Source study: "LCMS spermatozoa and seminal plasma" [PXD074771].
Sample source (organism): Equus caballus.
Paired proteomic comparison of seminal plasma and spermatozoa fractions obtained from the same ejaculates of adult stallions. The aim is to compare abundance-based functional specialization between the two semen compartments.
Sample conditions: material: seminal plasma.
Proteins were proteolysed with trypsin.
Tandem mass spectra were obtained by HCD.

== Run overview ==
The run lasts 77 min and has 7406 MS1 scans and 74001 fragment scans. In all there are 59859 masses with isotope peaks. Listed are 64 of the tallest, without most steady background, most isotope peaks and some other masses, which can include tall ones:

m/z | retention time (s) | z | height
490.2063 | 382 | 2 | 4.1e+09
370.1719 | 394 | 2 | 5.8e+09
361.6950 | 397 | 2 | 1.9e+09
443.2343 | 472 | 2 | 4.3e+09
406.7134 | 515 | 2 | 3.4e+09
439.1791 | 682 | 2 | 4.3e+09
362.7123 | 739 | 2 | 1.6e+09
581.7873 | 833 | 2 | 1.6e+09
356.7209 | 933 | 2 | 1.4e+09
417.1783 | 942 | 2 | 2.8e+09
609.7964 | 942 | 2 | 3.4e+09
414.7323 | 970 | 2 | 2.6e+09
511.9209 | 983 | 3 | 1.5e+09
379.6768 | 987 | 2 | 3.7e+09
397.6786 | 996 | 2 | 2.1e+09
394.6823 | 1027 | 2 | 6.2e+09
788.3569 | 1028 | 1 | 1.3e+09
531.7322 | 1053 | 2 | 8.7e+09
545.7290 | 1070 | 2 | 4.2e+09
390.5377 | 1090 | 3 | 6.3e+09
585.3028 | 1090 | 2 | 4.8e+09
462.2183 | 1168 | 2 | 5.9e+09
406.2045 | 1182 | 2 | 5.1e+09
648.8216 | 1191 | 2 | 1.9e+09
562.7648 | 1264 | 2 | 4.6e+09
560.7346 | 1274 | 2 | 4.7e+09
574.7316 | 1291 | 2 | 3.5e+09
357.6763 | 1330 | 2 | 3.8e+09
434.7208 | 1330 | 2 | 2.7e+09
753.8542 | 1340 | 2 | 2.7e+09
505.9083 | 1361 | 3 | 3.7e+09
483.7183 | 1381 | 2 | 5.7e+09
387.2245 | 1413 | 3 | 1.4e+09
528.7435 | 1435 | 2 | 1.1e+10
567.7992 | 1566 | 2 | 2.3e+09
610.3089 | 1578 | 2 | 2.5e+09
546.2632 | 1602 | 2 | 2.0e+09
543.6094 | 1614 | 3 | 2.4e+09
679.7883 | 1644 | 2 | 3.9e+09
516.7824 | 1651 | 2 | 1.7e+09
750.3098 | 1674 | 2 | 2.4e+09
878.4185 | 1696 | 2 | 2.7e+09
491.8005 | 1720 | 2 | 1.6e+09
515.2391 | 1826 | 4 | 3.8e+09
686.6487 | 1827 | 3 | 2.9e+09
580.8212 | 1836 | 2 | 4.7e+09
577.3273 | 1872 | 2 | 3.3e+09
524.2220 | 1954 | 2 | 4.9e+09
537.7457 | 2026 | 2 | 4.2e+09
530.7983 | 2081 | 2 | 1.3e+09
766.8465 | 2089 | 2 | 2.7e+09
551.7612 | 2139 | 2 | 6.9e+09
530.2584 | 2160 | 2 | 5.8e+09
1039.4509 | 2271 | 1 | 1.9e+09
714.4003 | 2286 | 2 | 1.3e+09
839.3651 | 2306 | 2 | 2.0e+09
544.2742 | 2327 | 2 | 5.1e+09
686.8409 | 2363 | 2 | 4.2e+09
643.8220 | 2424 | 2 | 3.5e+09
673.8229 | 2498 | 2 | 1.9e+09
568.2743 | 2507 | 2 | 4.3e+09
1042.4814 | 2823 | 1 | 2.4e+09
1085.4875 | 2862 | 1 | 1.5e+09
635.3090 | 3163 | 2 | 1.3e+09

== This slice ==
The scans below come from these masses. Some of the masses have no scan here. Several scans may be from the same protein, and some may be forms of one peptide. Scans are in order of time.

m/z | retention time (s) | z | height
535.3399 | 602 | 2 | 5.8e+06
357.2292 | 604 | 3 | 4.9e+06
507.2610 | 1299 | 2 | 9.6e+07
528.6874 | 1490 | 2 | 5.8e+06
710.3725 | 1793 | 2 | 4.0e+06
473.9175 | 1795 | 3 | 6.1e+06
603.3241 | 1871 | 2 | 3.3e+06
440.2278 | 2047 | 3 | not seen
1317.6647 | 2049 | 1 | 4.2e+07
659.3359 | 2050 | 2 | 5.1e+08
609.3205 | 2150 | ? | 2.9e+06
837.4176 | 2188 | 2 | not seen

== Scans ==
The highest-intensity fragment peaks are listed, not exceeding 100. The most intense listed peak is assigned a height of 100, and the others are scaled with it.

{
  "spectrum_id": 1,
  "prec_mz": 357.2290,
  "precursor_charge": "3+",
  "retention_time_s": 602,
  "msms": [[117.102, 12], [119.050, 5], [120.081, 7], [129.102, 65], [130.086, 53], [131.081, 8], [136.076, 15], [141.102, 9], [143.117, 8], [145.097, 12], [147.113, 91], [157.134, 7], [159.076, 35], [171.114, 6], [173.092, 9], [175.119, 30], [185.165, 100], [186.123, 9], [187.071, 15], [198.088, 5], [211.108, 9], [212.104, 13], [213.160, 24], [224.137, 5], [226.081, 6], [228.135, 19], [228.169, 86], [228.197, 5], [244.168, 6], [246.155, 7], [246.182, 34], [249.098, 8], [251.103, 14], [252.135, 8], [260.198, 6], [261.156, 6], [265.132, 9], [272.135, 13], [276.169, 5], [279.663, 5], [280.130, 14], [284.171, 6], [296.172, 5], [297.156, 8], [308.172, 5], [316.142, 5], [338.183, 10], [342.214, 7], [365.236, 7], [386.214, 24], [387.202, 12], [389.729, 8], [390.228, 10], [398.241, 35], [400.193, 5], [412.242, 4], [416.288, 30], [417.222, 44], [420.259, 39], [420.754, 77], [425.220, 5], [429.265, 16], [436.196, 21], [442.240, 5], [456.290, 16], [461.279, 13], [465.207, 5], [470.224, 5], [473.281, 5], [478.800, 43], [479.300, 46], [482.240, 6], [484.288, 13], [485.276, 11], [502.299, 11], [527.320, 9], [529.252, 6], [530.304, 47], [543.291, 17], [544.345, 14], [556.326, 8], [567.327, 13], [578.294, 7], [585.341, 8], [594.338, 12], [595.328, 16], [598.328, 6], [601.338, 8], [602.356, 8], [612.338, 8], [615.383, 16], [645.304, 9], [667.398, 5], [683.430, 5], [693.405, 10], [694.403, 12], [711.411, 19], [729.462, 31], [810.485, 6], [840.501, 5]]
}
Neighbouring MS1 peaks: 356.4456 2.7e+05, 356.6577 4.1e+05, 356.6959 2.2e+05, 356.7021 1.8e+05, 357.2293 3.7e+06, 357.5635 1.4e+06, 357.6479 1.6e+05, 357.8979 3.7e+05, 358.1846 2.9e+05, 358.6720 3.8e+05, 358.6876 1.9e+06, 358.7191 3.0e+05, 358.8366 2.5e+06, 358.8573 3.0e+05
Peaks accounted for: 147.113 [y_1 +K]; 246.182 [y_2 +V]; 416.288 [y_4 +GI]; 544.345 [y_5 +Q]; 729.462 [y_6 +K(+57.02)]; 365.236 [y_6 2+]; 429.265 [y_7 2+ +Q]; 478.800 [y_8 2+ +V]; 213.160 [b_2 +IV]; 711.411 [b_6]; 129.102 [y_1-H2O]; 130.086 [y_1-NH3]; 527.320 [y_5-NH3]; 840.501 [y_7-NH3]; 420.754 [y_7-NH3 2+]; 693.405 [b_6-H2O]; 185.165 [a_2]; 398.241 [internal QGIV]; 442.240 [internal QK(+57.02)Q]; 484.288 [internal K(+57.02)QGI]; 479.300 [y_8 2+ M+1]
Top candidate: IVQK(+57.02)QGIVK, 0.90

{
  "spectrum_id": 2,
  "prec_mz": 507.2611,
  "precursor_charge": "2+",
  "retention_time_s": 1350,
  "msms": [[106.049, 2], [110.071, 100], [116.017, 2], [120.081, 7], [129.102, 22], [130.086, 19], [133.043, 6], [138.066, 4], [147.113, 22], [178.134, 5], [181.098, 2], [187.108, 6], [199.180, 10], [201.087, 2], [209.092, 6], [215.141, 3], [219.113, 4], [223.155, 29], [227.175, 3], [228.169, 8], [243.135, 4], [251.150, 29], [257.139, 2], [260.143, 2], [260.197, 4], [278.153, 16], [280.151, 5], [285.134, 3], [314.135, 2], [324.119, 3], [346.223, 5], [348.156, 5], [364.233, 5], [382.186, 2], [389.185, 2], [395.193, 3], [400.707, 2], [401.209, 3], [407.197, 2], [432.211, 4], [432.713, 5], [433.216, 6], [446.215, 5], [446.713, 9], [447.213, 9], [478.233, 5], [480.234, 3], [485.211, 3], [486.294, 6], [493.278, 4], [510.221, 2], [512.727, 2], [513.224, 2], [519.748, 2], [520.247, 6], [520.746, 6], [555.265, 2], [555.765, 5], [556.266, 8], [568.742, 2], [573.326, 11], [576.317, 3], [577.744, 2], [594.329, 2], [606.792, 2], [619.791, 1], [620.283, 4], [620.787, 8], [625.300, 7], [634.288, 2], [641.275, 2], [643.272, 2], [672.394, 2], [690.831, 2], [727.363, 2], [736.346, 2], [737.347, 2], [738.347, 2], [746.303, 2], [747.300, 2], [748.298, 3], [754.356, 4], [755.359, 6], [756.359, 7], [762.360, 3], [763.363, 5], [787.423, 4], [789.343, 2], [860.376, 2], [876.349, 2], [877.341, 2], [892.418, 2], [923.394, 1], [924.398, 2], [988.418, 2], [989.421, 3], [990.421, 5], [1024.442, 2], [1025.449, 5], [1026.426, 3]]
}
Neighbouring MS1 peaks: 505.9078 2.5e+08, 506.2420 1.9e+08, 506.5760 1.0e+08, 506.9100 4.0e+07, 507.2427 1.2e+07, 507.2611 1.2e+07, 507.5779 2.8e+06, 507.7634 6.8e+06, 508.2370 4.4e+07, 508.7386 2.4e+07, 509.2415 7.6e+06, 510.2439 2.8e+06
Peaks accounted for: 147.113 [y_1 +K]; 260.197 [y_2 +I]; 486.294 [y_4 +PE]; 573.326 [y_5 +S]; 672.394 [y_6 +V]; 787.423 [y_7 +D]; 129.102 [y_1-H2O]; 130.086 [y_1-NH3]; 209.092 [b_2-H2O]; 324.119 [b_3-H2O]; 510.221 [b_5-H2O]; 314.135 [a_3]
Top candidate: EPDVSPEIK, 0.65; alternatively EPDVSPELK, 0.25
Mass alone cannot separate the I and L versions.

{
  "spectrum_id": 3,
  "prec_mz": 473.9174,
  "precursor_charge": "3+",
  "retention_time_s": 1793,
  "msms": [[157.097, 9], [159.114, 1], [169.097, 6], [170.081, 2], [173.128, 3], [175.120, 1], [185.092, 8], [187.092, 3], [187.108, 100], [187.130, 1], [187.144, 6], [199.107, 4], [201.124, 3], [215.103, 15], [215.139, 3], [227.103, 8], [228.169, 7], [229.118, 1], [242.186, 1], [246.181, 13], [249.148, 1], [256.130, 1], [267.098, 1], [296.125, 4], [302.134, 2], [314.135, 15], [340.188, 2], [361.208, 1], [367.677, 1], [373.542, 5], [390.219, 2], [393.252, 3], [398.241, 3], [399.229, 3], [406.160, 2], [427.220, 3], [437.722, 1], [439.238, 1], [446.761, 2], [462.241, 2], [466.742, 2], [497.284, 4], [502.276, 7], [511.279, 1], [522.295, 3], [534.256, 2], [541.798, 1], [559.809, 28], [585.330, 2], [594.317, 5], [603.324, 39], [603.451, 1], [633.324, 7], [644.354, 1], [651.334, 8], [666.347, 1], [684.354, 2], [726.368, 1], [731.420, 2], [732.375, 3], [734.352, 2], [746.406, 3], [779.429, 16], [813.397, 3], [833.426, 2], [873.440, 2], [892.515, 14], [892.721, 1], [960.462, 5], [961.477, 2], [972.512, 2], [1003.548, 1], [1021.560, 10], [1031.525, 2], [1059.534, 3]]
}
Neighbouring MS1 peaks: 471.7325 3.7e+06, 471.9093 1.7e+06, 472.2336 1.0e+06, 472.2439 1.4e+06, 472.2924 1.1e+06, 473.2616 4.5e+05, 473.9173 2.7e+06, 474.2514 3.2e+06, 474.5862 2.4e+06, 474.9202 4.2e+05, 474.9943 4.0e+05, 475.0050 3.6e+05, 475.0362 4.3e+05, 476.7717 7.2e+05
Peaks accounted for: 246.181 [y_2 +VK]; 393.252 [y_3 +F]; 522.295 [y_4 +E]; 651.334 [y_5 +E]; 779.429 [y_6 +K]; 390.219 [y_6 2+]; 892.515 [y_7 +I]; 446.761 [y_7 2+]; 1021.560 [y_8 +E]; 511.279 [y_8 2+]; 559.809 [y_9 2+ +P]; 373.542 [y_9 3+]; 603.324 [y_10 2+ +S]; 215.103 [b_2 +DV]; 302.134 [b_3 +S]; 228.169 [y_2-H2O]; 633.324 [y_5-H2O]; 1003.548 [y_8-H2O]; 502.276 [y_8-H2O 2+]; 594.317 [y_10-H2O 2+]; 187.108 [a_2]; 157.097 [internal SP-CO]; 185.092 [internal SP]; 199.107 [internal PE-CO]; 227.103 [internal PE]; 242.186 [internal IK]; 296.125 [internal SPE-H2O]; 314.135 [internal SPE]; 340.188 [internal PEI]; 406.160 [internal EEF]; 427.220 [internal SPEI]; 534.256 [internal KEEF]; 726.368 [internal PEIKEE]
Top candidate: DVSPEIKEEFVK, 0.70; alternatively DVSPELKEEFVK, 0.30
Mass alone cannot separate the I and L versions.

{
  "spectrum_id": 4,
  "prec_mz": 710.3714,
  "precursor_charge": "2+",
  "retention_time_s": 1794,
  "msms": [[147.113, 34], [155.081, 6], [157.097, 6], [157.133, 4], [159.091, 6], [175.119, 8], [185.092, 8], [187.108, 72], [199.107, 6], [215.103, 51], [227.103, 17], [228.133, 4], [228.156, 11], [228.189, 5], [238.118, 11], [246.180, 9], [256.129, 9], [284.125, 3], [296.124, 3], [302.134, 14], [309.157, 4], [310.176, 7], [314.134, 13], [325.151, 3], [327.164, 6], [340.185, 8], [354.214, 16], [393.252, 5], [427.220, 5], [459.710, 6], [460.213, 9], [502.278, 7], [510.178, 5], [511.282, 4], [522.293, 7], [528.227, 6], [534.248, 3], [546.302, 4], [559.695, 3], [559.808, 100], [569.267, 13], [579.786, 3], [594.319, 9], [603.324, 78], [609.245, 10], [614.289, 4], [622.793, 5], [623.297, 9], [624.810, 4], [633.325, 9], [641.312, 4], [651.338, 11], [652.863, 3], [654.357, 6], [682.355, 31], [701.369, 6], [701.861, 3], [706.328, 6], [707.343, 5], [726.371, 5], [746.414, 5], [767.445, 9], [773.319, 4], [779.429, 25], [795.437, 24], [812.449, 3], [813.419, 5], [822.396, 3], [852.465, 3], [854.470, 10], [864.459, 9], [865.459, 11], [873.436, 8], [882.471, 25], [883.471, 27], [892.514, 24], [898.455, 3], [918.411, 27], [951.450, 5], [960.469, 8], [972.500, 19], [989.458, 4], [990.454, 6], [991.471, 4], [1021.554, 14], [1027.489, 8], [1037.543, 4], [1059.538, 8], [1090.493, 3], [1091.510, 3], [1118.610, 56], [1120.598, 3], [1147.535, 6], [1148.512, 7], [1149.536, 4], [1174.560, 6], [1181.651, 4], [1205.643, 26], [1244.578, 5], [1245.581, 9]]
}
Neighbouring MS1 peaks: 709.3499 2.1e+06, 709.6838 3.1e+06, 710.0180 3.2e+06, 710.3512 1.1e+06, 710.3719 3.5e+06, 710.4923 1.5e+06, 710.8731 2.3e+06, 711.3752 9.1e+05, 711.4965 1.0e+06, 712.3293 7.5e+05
Peaks accounted for: 147.113 [y_1 +K]; 246.180 [y_2 +V]; 393.252 [y_3 +F]; 522.293 [y_4 +E]; 651.338 [y_5 +E]; 779.429 [y_6 +K]; 892.514 [y_7 +I]; 1021.554 [y_8 +E]; 511.282 [y_8 2+]; 1118.610 [y_9 +P]; 559.808 [y_9 2+]; 1205.643 [y_10 +S]; 603.324 [y_10 2+]; 652.863 [y_11 2+ +V]; 215.103 [b_2 +DV]; 302.134 [b_3 +S]; 528.227 [b_5 +PE]; 641.312 [b_6 +I]; 898.455 [b_8 +KE]; 1027.489 [b_9 +E]; 1174.560 [b_10 +F]; 633.325 [y_5-H2O]; 502.278 [y_8-H2O 2+]; 594.319 [y_10-H2O 2+]; 284.125 [b_3-H2O]; 623.297 [b_6-H2O]; 187.108 [a_2]; 701.369 [prec-H2O 2+]; 701.861 [prec-NH3 2+]; 157.097 [internal SP-CO]; 185.092 [internal SP]; 199.107 [internal PE-CO]; 227.103 [internal PE]; 296.124 [internal SPE-H2O]; 314.134 [internal SPE]; 340.185 [internal PEI]; 427.220 [internal SPEI]; 726.371 [internal PEIKEE]
Top candidate: DVSPEIKEEFVK, 0.70; alternatively DVSPELKEEFVK, 0.30
Mass alone cannot separate the I and L versions.

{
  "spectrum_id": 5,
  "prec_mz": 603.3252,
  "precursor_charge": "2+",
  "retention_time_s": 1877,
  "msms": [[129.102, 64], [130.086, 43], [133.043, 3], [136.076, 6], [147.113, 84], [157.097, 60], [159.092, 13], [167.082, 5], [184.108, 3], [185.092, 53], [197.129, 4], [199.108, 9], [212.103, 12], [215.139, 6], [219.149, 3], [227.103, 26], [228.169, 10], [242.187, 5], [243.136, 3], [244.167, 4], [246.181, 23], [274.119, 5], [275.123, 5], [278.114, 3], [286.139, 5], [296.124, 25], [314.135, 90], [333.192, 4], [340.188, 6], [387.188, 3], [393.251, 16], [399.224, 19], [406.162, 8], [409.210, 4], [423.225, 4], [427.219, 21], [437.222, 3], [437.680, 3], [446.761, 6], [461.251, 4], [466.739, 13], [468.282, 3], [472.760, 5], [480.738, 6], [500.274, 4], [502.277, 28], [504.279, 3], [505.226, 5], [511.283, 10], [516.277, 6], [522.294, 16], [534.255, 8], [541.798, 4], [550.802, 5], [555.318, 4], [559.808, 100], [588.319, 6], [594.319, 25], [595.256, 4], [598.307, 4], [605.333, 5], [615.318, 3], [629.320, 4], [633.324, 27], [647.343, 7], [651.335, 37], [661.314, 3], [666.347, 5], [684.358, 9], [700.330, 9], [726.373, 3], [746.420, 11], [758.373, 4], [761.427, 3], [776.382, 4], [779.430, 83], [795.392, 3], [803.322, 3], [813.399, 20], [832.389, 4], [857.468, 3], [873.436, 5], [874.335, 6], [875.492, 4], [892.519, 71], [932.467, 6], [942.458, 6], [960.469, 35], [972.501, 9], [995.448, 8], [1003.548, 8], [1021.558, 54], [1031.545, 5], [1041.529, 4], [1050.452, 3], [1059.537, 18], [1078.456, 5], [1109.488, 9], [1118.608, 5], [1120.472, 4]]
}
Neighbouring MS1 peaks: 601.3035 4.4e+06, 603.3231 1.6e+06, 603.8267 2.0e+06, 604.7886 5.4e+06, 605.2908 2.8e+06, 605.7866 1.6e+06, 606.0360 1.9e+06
Peaks accounted for: 147.113 [y_1 +K]; 246.181 [y_2 +V]; 393.251 [y_3 +F]; 522.294 [y_4 +E]; 651.335 [y_5 +E]; 779.430 [y_6 +K]; 892.519 [y_7 +I]; 446.761 [y_7 2+]; 1021.558 [y_8 +E]; 511.283 [y_8 2+]; 1118.608 [y_9 +P]; 559.808 [y_9 2+]; 185.092 [b_2 +SP]; 314.135 [b_3 +E]; 427.219 [b_4 +I]; 555.318 [b_5 +K]; 684.358 [b_6 +E]; 813.399 [b_7 +E]; 960.469 [b_8 +F]; 480.738 [b_8 2+]; 1059.537 [b_9 +V]; 129.102 [y_1-H2O]; 130.086 [y_1-NH3]; 228.169 [y_2-H2O]; 504.279 [y_4-H2O]; 633.324 [y_5-H2O]; 761.427 [y_6-H2O]; 875.492 [y_7-NH3]; 1003.548 [y_8-H2O]; 502.277 [y_8-H2O 2+]; 550.802 [y_9-H2O 2+]; 167.082 [b_2-H2O]; 296.124 [b_3-H2O]; 409.210 [b_4-H2O]; 666.347 [b_6-H2O]; 795.392 [b_7-H2O]; 942.458 [b_8-H2O]; 1041.529 [b_9-H2O]; 157.097 [a_2]; 286.139 [a_3]; 399.224 [a_4]; 932.467 [a_8]; 1031.545 [a_9]; 594.319 [prec-H2O 2+]; 199.108 [internal PE-CO]; 215.139 [internal EI-CO]; 227.103 [internal PE]; 242.187 [internal IK]; 243.136 [internal EI]; 340.188 [internal PEI]; 387.188 [internal KEE]; 406.162 [internal EEF]; 468.282 [internal PEIK]; 500.274 [internal EIKE]; 505.226 [internal EEFV]; 534.255 [internal KEEF]
Top candidate: SPEIKEEFVK, 0.70; alternatively SPELKEEFVK, 0.30
Mass alone cannot separate the I and L versions.

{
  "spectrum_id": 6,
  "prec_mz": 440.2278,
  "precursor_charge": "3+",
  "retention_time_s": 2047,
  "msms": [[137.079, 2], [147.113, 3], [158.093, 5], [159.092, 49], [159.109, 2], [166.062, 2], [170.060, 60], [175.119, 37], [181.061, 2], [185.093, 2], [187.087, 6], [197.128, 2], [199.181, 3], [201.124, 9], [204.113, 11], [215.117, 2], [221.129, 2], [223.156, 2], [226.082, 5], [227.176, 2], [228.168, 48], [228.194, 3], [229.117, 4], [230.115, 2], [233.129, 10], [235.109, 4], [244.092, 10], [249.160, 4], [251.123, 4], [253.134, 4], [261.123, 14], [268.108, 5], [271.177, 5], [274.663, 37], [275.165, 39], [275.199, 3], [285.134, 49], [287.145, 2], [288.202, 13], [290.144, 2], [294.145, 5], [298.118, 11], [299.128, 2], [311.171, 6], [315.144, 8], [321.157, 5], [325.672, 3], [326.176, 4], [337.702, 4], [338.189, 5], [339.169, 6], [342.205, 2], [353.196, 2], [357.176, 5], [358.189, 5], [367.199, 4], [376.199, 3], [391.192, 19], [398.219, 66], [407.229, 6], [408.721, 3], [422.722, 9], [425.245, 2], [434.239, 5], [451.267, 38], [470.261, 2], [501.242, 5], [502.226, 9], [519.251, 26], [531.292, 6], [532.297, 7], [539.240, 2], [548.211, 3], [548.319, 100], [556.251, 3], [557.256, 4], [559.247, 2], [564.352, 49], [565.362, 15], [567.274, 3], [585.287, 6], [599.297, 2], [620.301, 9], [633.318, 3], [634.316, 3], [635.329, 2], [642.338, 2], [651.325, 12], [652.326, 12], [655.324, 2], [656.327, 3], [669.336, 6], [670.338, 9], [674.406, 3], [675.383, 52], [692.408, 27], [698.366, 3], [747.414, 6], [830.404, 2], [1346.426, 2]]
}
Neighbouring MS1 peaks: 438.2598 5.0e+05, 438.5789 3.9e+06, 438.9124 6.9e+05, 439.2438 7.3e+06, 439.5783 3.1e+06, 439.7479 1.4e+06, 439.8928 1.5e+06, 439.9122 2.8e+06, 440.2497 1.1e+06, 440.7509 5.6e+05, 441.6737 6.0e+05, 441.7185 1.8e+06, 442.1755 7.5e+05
Peaks accounted for: 175.119 [y_1 +R]; 290.144 [y_2 +D]; 391.192 [y_3 +T]; 519.251 [y_4 +Q]; 620.301 [y_5 +T]; 367.199 [y_6 2+ +L]; 244.092 [b_2 +EN]; 357.176 [b_3 +I]; 470.261 [b_4 +I]; 585.287 [b_5 +D]; 698.366 [b_6 +L]; 158.093 [y_1-NH3]; 501.242 [y_4-H2O]; 502.226 [y_4-NH3]; 251.123 [y_4-H2O 2+]; 358.189 [y_6-H2O 2+]; 830.404 [y_7-H2O]; 226.082 [b_2-H2O]; 339.169 [b_3-H2O]; 567.274 [b_5-H2O]
Top candidate: ENIIDLTQTDR with an M+1 precursor, 0.99

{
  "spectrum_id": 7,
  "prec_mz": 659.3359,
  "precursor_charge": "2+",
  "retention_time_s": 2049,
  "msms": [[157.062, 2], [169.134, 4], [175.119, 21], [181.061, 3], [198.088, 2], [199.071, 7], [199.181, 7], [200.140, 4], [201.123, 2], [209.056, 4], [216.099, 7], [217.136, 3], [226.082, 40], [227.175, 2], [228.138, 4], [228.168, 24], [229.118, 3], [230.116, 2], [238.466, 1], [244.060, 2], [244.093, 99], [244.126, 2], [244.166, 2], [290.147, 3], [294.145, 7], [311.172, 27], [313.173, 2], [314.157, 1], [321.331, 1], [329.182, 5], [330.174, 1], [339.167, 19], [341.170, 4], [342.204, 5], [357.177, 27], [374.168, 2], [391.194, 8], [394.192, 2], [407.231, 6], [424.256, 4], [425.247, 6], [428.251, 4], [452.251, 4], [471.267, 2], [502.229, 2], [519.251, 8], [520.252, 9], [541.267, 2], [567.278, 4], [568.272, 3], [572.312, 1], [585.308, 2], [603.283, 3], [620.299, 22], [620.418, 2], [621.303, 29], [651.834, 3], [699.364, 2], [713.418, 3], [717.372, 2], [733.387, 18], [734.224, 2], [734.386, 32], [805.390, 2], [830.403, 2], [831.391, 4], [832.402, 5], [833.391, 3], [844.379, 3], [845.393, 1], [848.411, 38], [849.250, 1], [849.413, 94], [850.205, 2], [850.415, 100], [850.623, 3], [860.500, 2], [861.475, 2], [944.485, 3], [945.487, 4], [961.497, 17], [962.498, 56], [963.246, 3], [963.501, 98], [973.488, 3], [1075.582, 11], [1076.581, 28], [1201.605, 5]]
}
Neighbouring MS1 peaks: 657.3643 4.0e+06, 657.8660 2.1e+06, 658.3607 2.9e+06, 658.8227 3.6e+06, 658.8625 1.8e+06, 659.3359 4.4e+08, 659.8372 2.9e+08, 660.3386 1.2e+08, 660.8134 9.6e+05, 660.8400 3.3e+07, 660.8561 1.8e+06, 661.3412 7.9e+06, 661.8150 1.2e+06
Peaks accounted for: 175.119 [y_1 +R]; 290.147 [y_2 +D]; 391.194 [y_3 +T]; 519.251 [y_4 +Q]; 620.299 [y_5 +T]; 733.387 [y_6 +L]; 848.411 [y_7 +D]; 961.497 [y_8 +I]; 244.093 [b_2 +EN]; 357.177 [b_3 +I]; 374.168 [y_3-NH3]; 502.229 [y_4-NH3]; 830.403 [y_7-H2O]; 831.391 [y_7-NH3]; 226.082 [b_2-H2O]; 339.167 [b_3-H2O]; 452.251 [b_4-H2O]; 567.278 [b_5-H2O]; 216.099 [a_2]; 329.182 [a_3]; 342.204 [internal IID]
Top candidate: ENIIDLTQTDR, 0.99

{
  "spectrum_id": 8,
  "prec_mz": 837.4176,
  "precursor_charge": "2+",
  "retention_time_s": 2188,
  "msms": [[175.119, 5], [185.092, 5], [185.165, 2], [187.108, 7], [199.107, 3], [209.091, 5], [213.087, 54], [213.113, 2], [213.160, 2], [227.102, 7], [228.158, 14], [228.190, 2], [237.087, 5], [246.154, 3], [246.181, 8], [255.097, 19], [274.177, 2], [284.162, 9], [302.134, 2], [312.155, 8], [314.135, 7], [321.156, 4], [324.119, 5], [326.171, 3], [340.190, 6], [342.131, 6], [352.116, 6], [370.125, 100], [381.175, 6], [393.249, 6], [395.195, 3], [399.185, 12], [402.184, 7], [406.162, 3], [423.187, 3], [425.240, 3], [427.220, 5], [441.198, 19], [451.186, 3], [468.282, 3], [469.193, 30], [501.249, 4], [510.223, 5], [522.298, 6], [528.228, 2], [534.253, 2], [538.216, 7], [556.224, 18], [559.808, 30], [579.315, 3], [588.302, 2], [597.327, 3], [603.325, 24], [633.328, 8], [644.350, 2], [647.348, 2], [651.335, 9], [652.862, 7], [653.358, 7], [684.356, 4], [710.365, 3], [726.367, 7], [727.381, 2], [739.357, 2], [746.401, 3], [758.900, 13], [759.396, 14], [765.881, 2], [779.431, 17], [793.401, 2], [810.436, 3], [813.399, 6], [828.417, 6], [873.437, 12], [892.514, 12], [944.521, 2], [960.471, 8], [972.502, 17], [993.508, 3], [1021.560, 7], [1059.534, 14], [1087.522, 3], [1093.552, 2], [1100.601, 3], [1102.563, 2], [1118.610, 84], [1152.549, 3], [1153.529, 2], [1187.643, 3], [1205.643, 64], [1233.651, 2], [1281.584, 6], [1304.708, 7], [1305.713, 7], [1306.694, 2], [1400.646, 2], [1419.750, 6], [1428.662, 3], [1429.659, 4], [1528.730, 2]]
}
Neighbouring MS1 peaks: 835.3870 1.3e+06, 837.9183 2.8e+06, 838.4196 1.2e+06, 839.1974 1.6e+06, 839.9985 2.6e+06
Peaks accounted for: 246.181 [y_2 +VK]; 393.249 [y_3 +F]; 522.298 [y_4 +E]; 651.335 [y_5 +E]; 779.431 [y_6 +K]; 892.514 [y_7 +I]; 1021.560 [y_8 +E]; 1118.610 [y_9 +P]; 559.808 [y_9 2+]; 1205.643 [y_10 +S]; 603.325 [y_10 2+]; 1304.708 [y_11 +V]; 652.862 [y_11 2+]; 1419.750 [y_12 +D]; 710.365 [y_12 2+]; 758.900 [y_13 2+ +P]; 255.097 [b_2 +(+27.99)-EP]; 370.125 [b_3 +D]; 469.193 [b_4 +V]; 556.224 [b_5 +S]; 1152.549 [b_10]; 1281.584 [b_11 +E]; 1428.662 [b_12 +F]; 633.328 [y_5-H2O]; 1100.601 [y_9-H2O]; 1187.643 [y_10-H2O]; 644.350 [y_11-NH3 2+]; 237.087 [b_2-H2O]; 352.116 [b_3-H2O]; 451.186 [b_4-H2O]; 538.216 [b_5-H2O]; 227.102 [a_2]; 342.131 [a_3]; 441.198 [a_4]; 528.228 [a_5]; 828.417 [prec-H2O 2+]; 185.092 [internal SP]; 187.108 [internal VS]; 213.087 [internal PD]; 284.162 [internal VSP]; 302.134 [internal DVS]; 312.155 [internal PDV]; 314.135 [internal SPE]; 399.185 [internal PDVS]; 406.162 [internal EEF]; 427.220 [internal SPEI]; 468.282 [internal PEIK]; 534.253 [internal KEEF]; 597.327 [internal PEIKE]; 726.367 [internal PEIKEE]; 653.358 [y_11 2+ M+1]; 759.396 [y_13 2+ M+1]; 1305.713 [y_11 M+1]; 1429.659 [b_12 M+1]
Top candidate: (+27.99)-EPDVSPEIKEEFVK, 0.60; alternatively (+27.99)-EPDVSPELKEEFVK, 0.25
Mass alone cannot separate the I and L versions.

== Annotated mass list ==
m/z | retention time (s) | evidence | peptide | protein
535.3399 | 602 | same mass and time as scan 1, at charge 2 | IVQK(+57.02)QGIVK | Lipocalin/cytosolic fatty-acid binding domain-containing protein (A0A3Q2HX90)
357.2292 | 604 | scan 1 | IVQK(+57.02)QGIVK | Lipocalin/cytosolic fatty-acid binding domain-containing protein (A0A3Q2HX90)
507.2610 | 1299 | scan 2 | EPDVSPEIK (I or L uncertain) | Lipocalin/cytosolic fatty-acid binding domain-containing protein (A0A3Q2HX90)
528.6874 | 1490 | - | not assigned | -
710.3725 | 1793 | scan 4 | DVSPEIKEEFVK (I or L uncertain) | Lipocalin/cytosolic fatty-acid binding domain-containing protein (A0A3Q2HX90)
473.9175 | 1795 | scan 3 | DVSPEIKEEFVK (I or L uncertain) | Lipocalin/cytosolic fatty-acid binding domain-containing protein (A0A3Q2HX90)
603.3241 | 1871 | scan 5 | SPEIKEEFVK (I or L uncertain) | Lipocalin/cytosolic fatty-acid binding domain-containing protein (A0A3Q2HX90)
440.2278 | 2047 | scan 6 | ENIIDLTQTDR with an M+1 precursor | Lipocalin/cytosolic fatty-acid binding domain-containing protein (A0A3Q2HX90)
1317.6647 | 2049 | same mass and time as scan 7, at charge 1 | ENIIDLTQTDR | Lipocalin/cytosolic fatty-acid binding domain-containing protein (A0A3Q2HX90)
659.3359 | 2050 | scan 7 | ENIIDLTQTDR | Lipocalin/cytosolic fatty-acid binding domain-containing protein (A0A3Q2HX90)
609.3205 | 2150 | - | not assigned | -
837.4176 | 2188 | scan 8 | (+27.99)-EPDVSPEIKEEFVK (I or L uncertain) | Lipocalin/cytosolic fatty-acid binding domain-containing protein (A0A3Q2HX90)

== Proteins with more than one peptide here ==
- Scans 1, 2, 3, 4, 5, 6, 7 and 8: 6 peptides of Lipocalin/cytosolic fatty-acid binding domain-containing protein (LOC111770574, A0A3Q2HX90). These scans cover residues 142-175 of its 187 residues.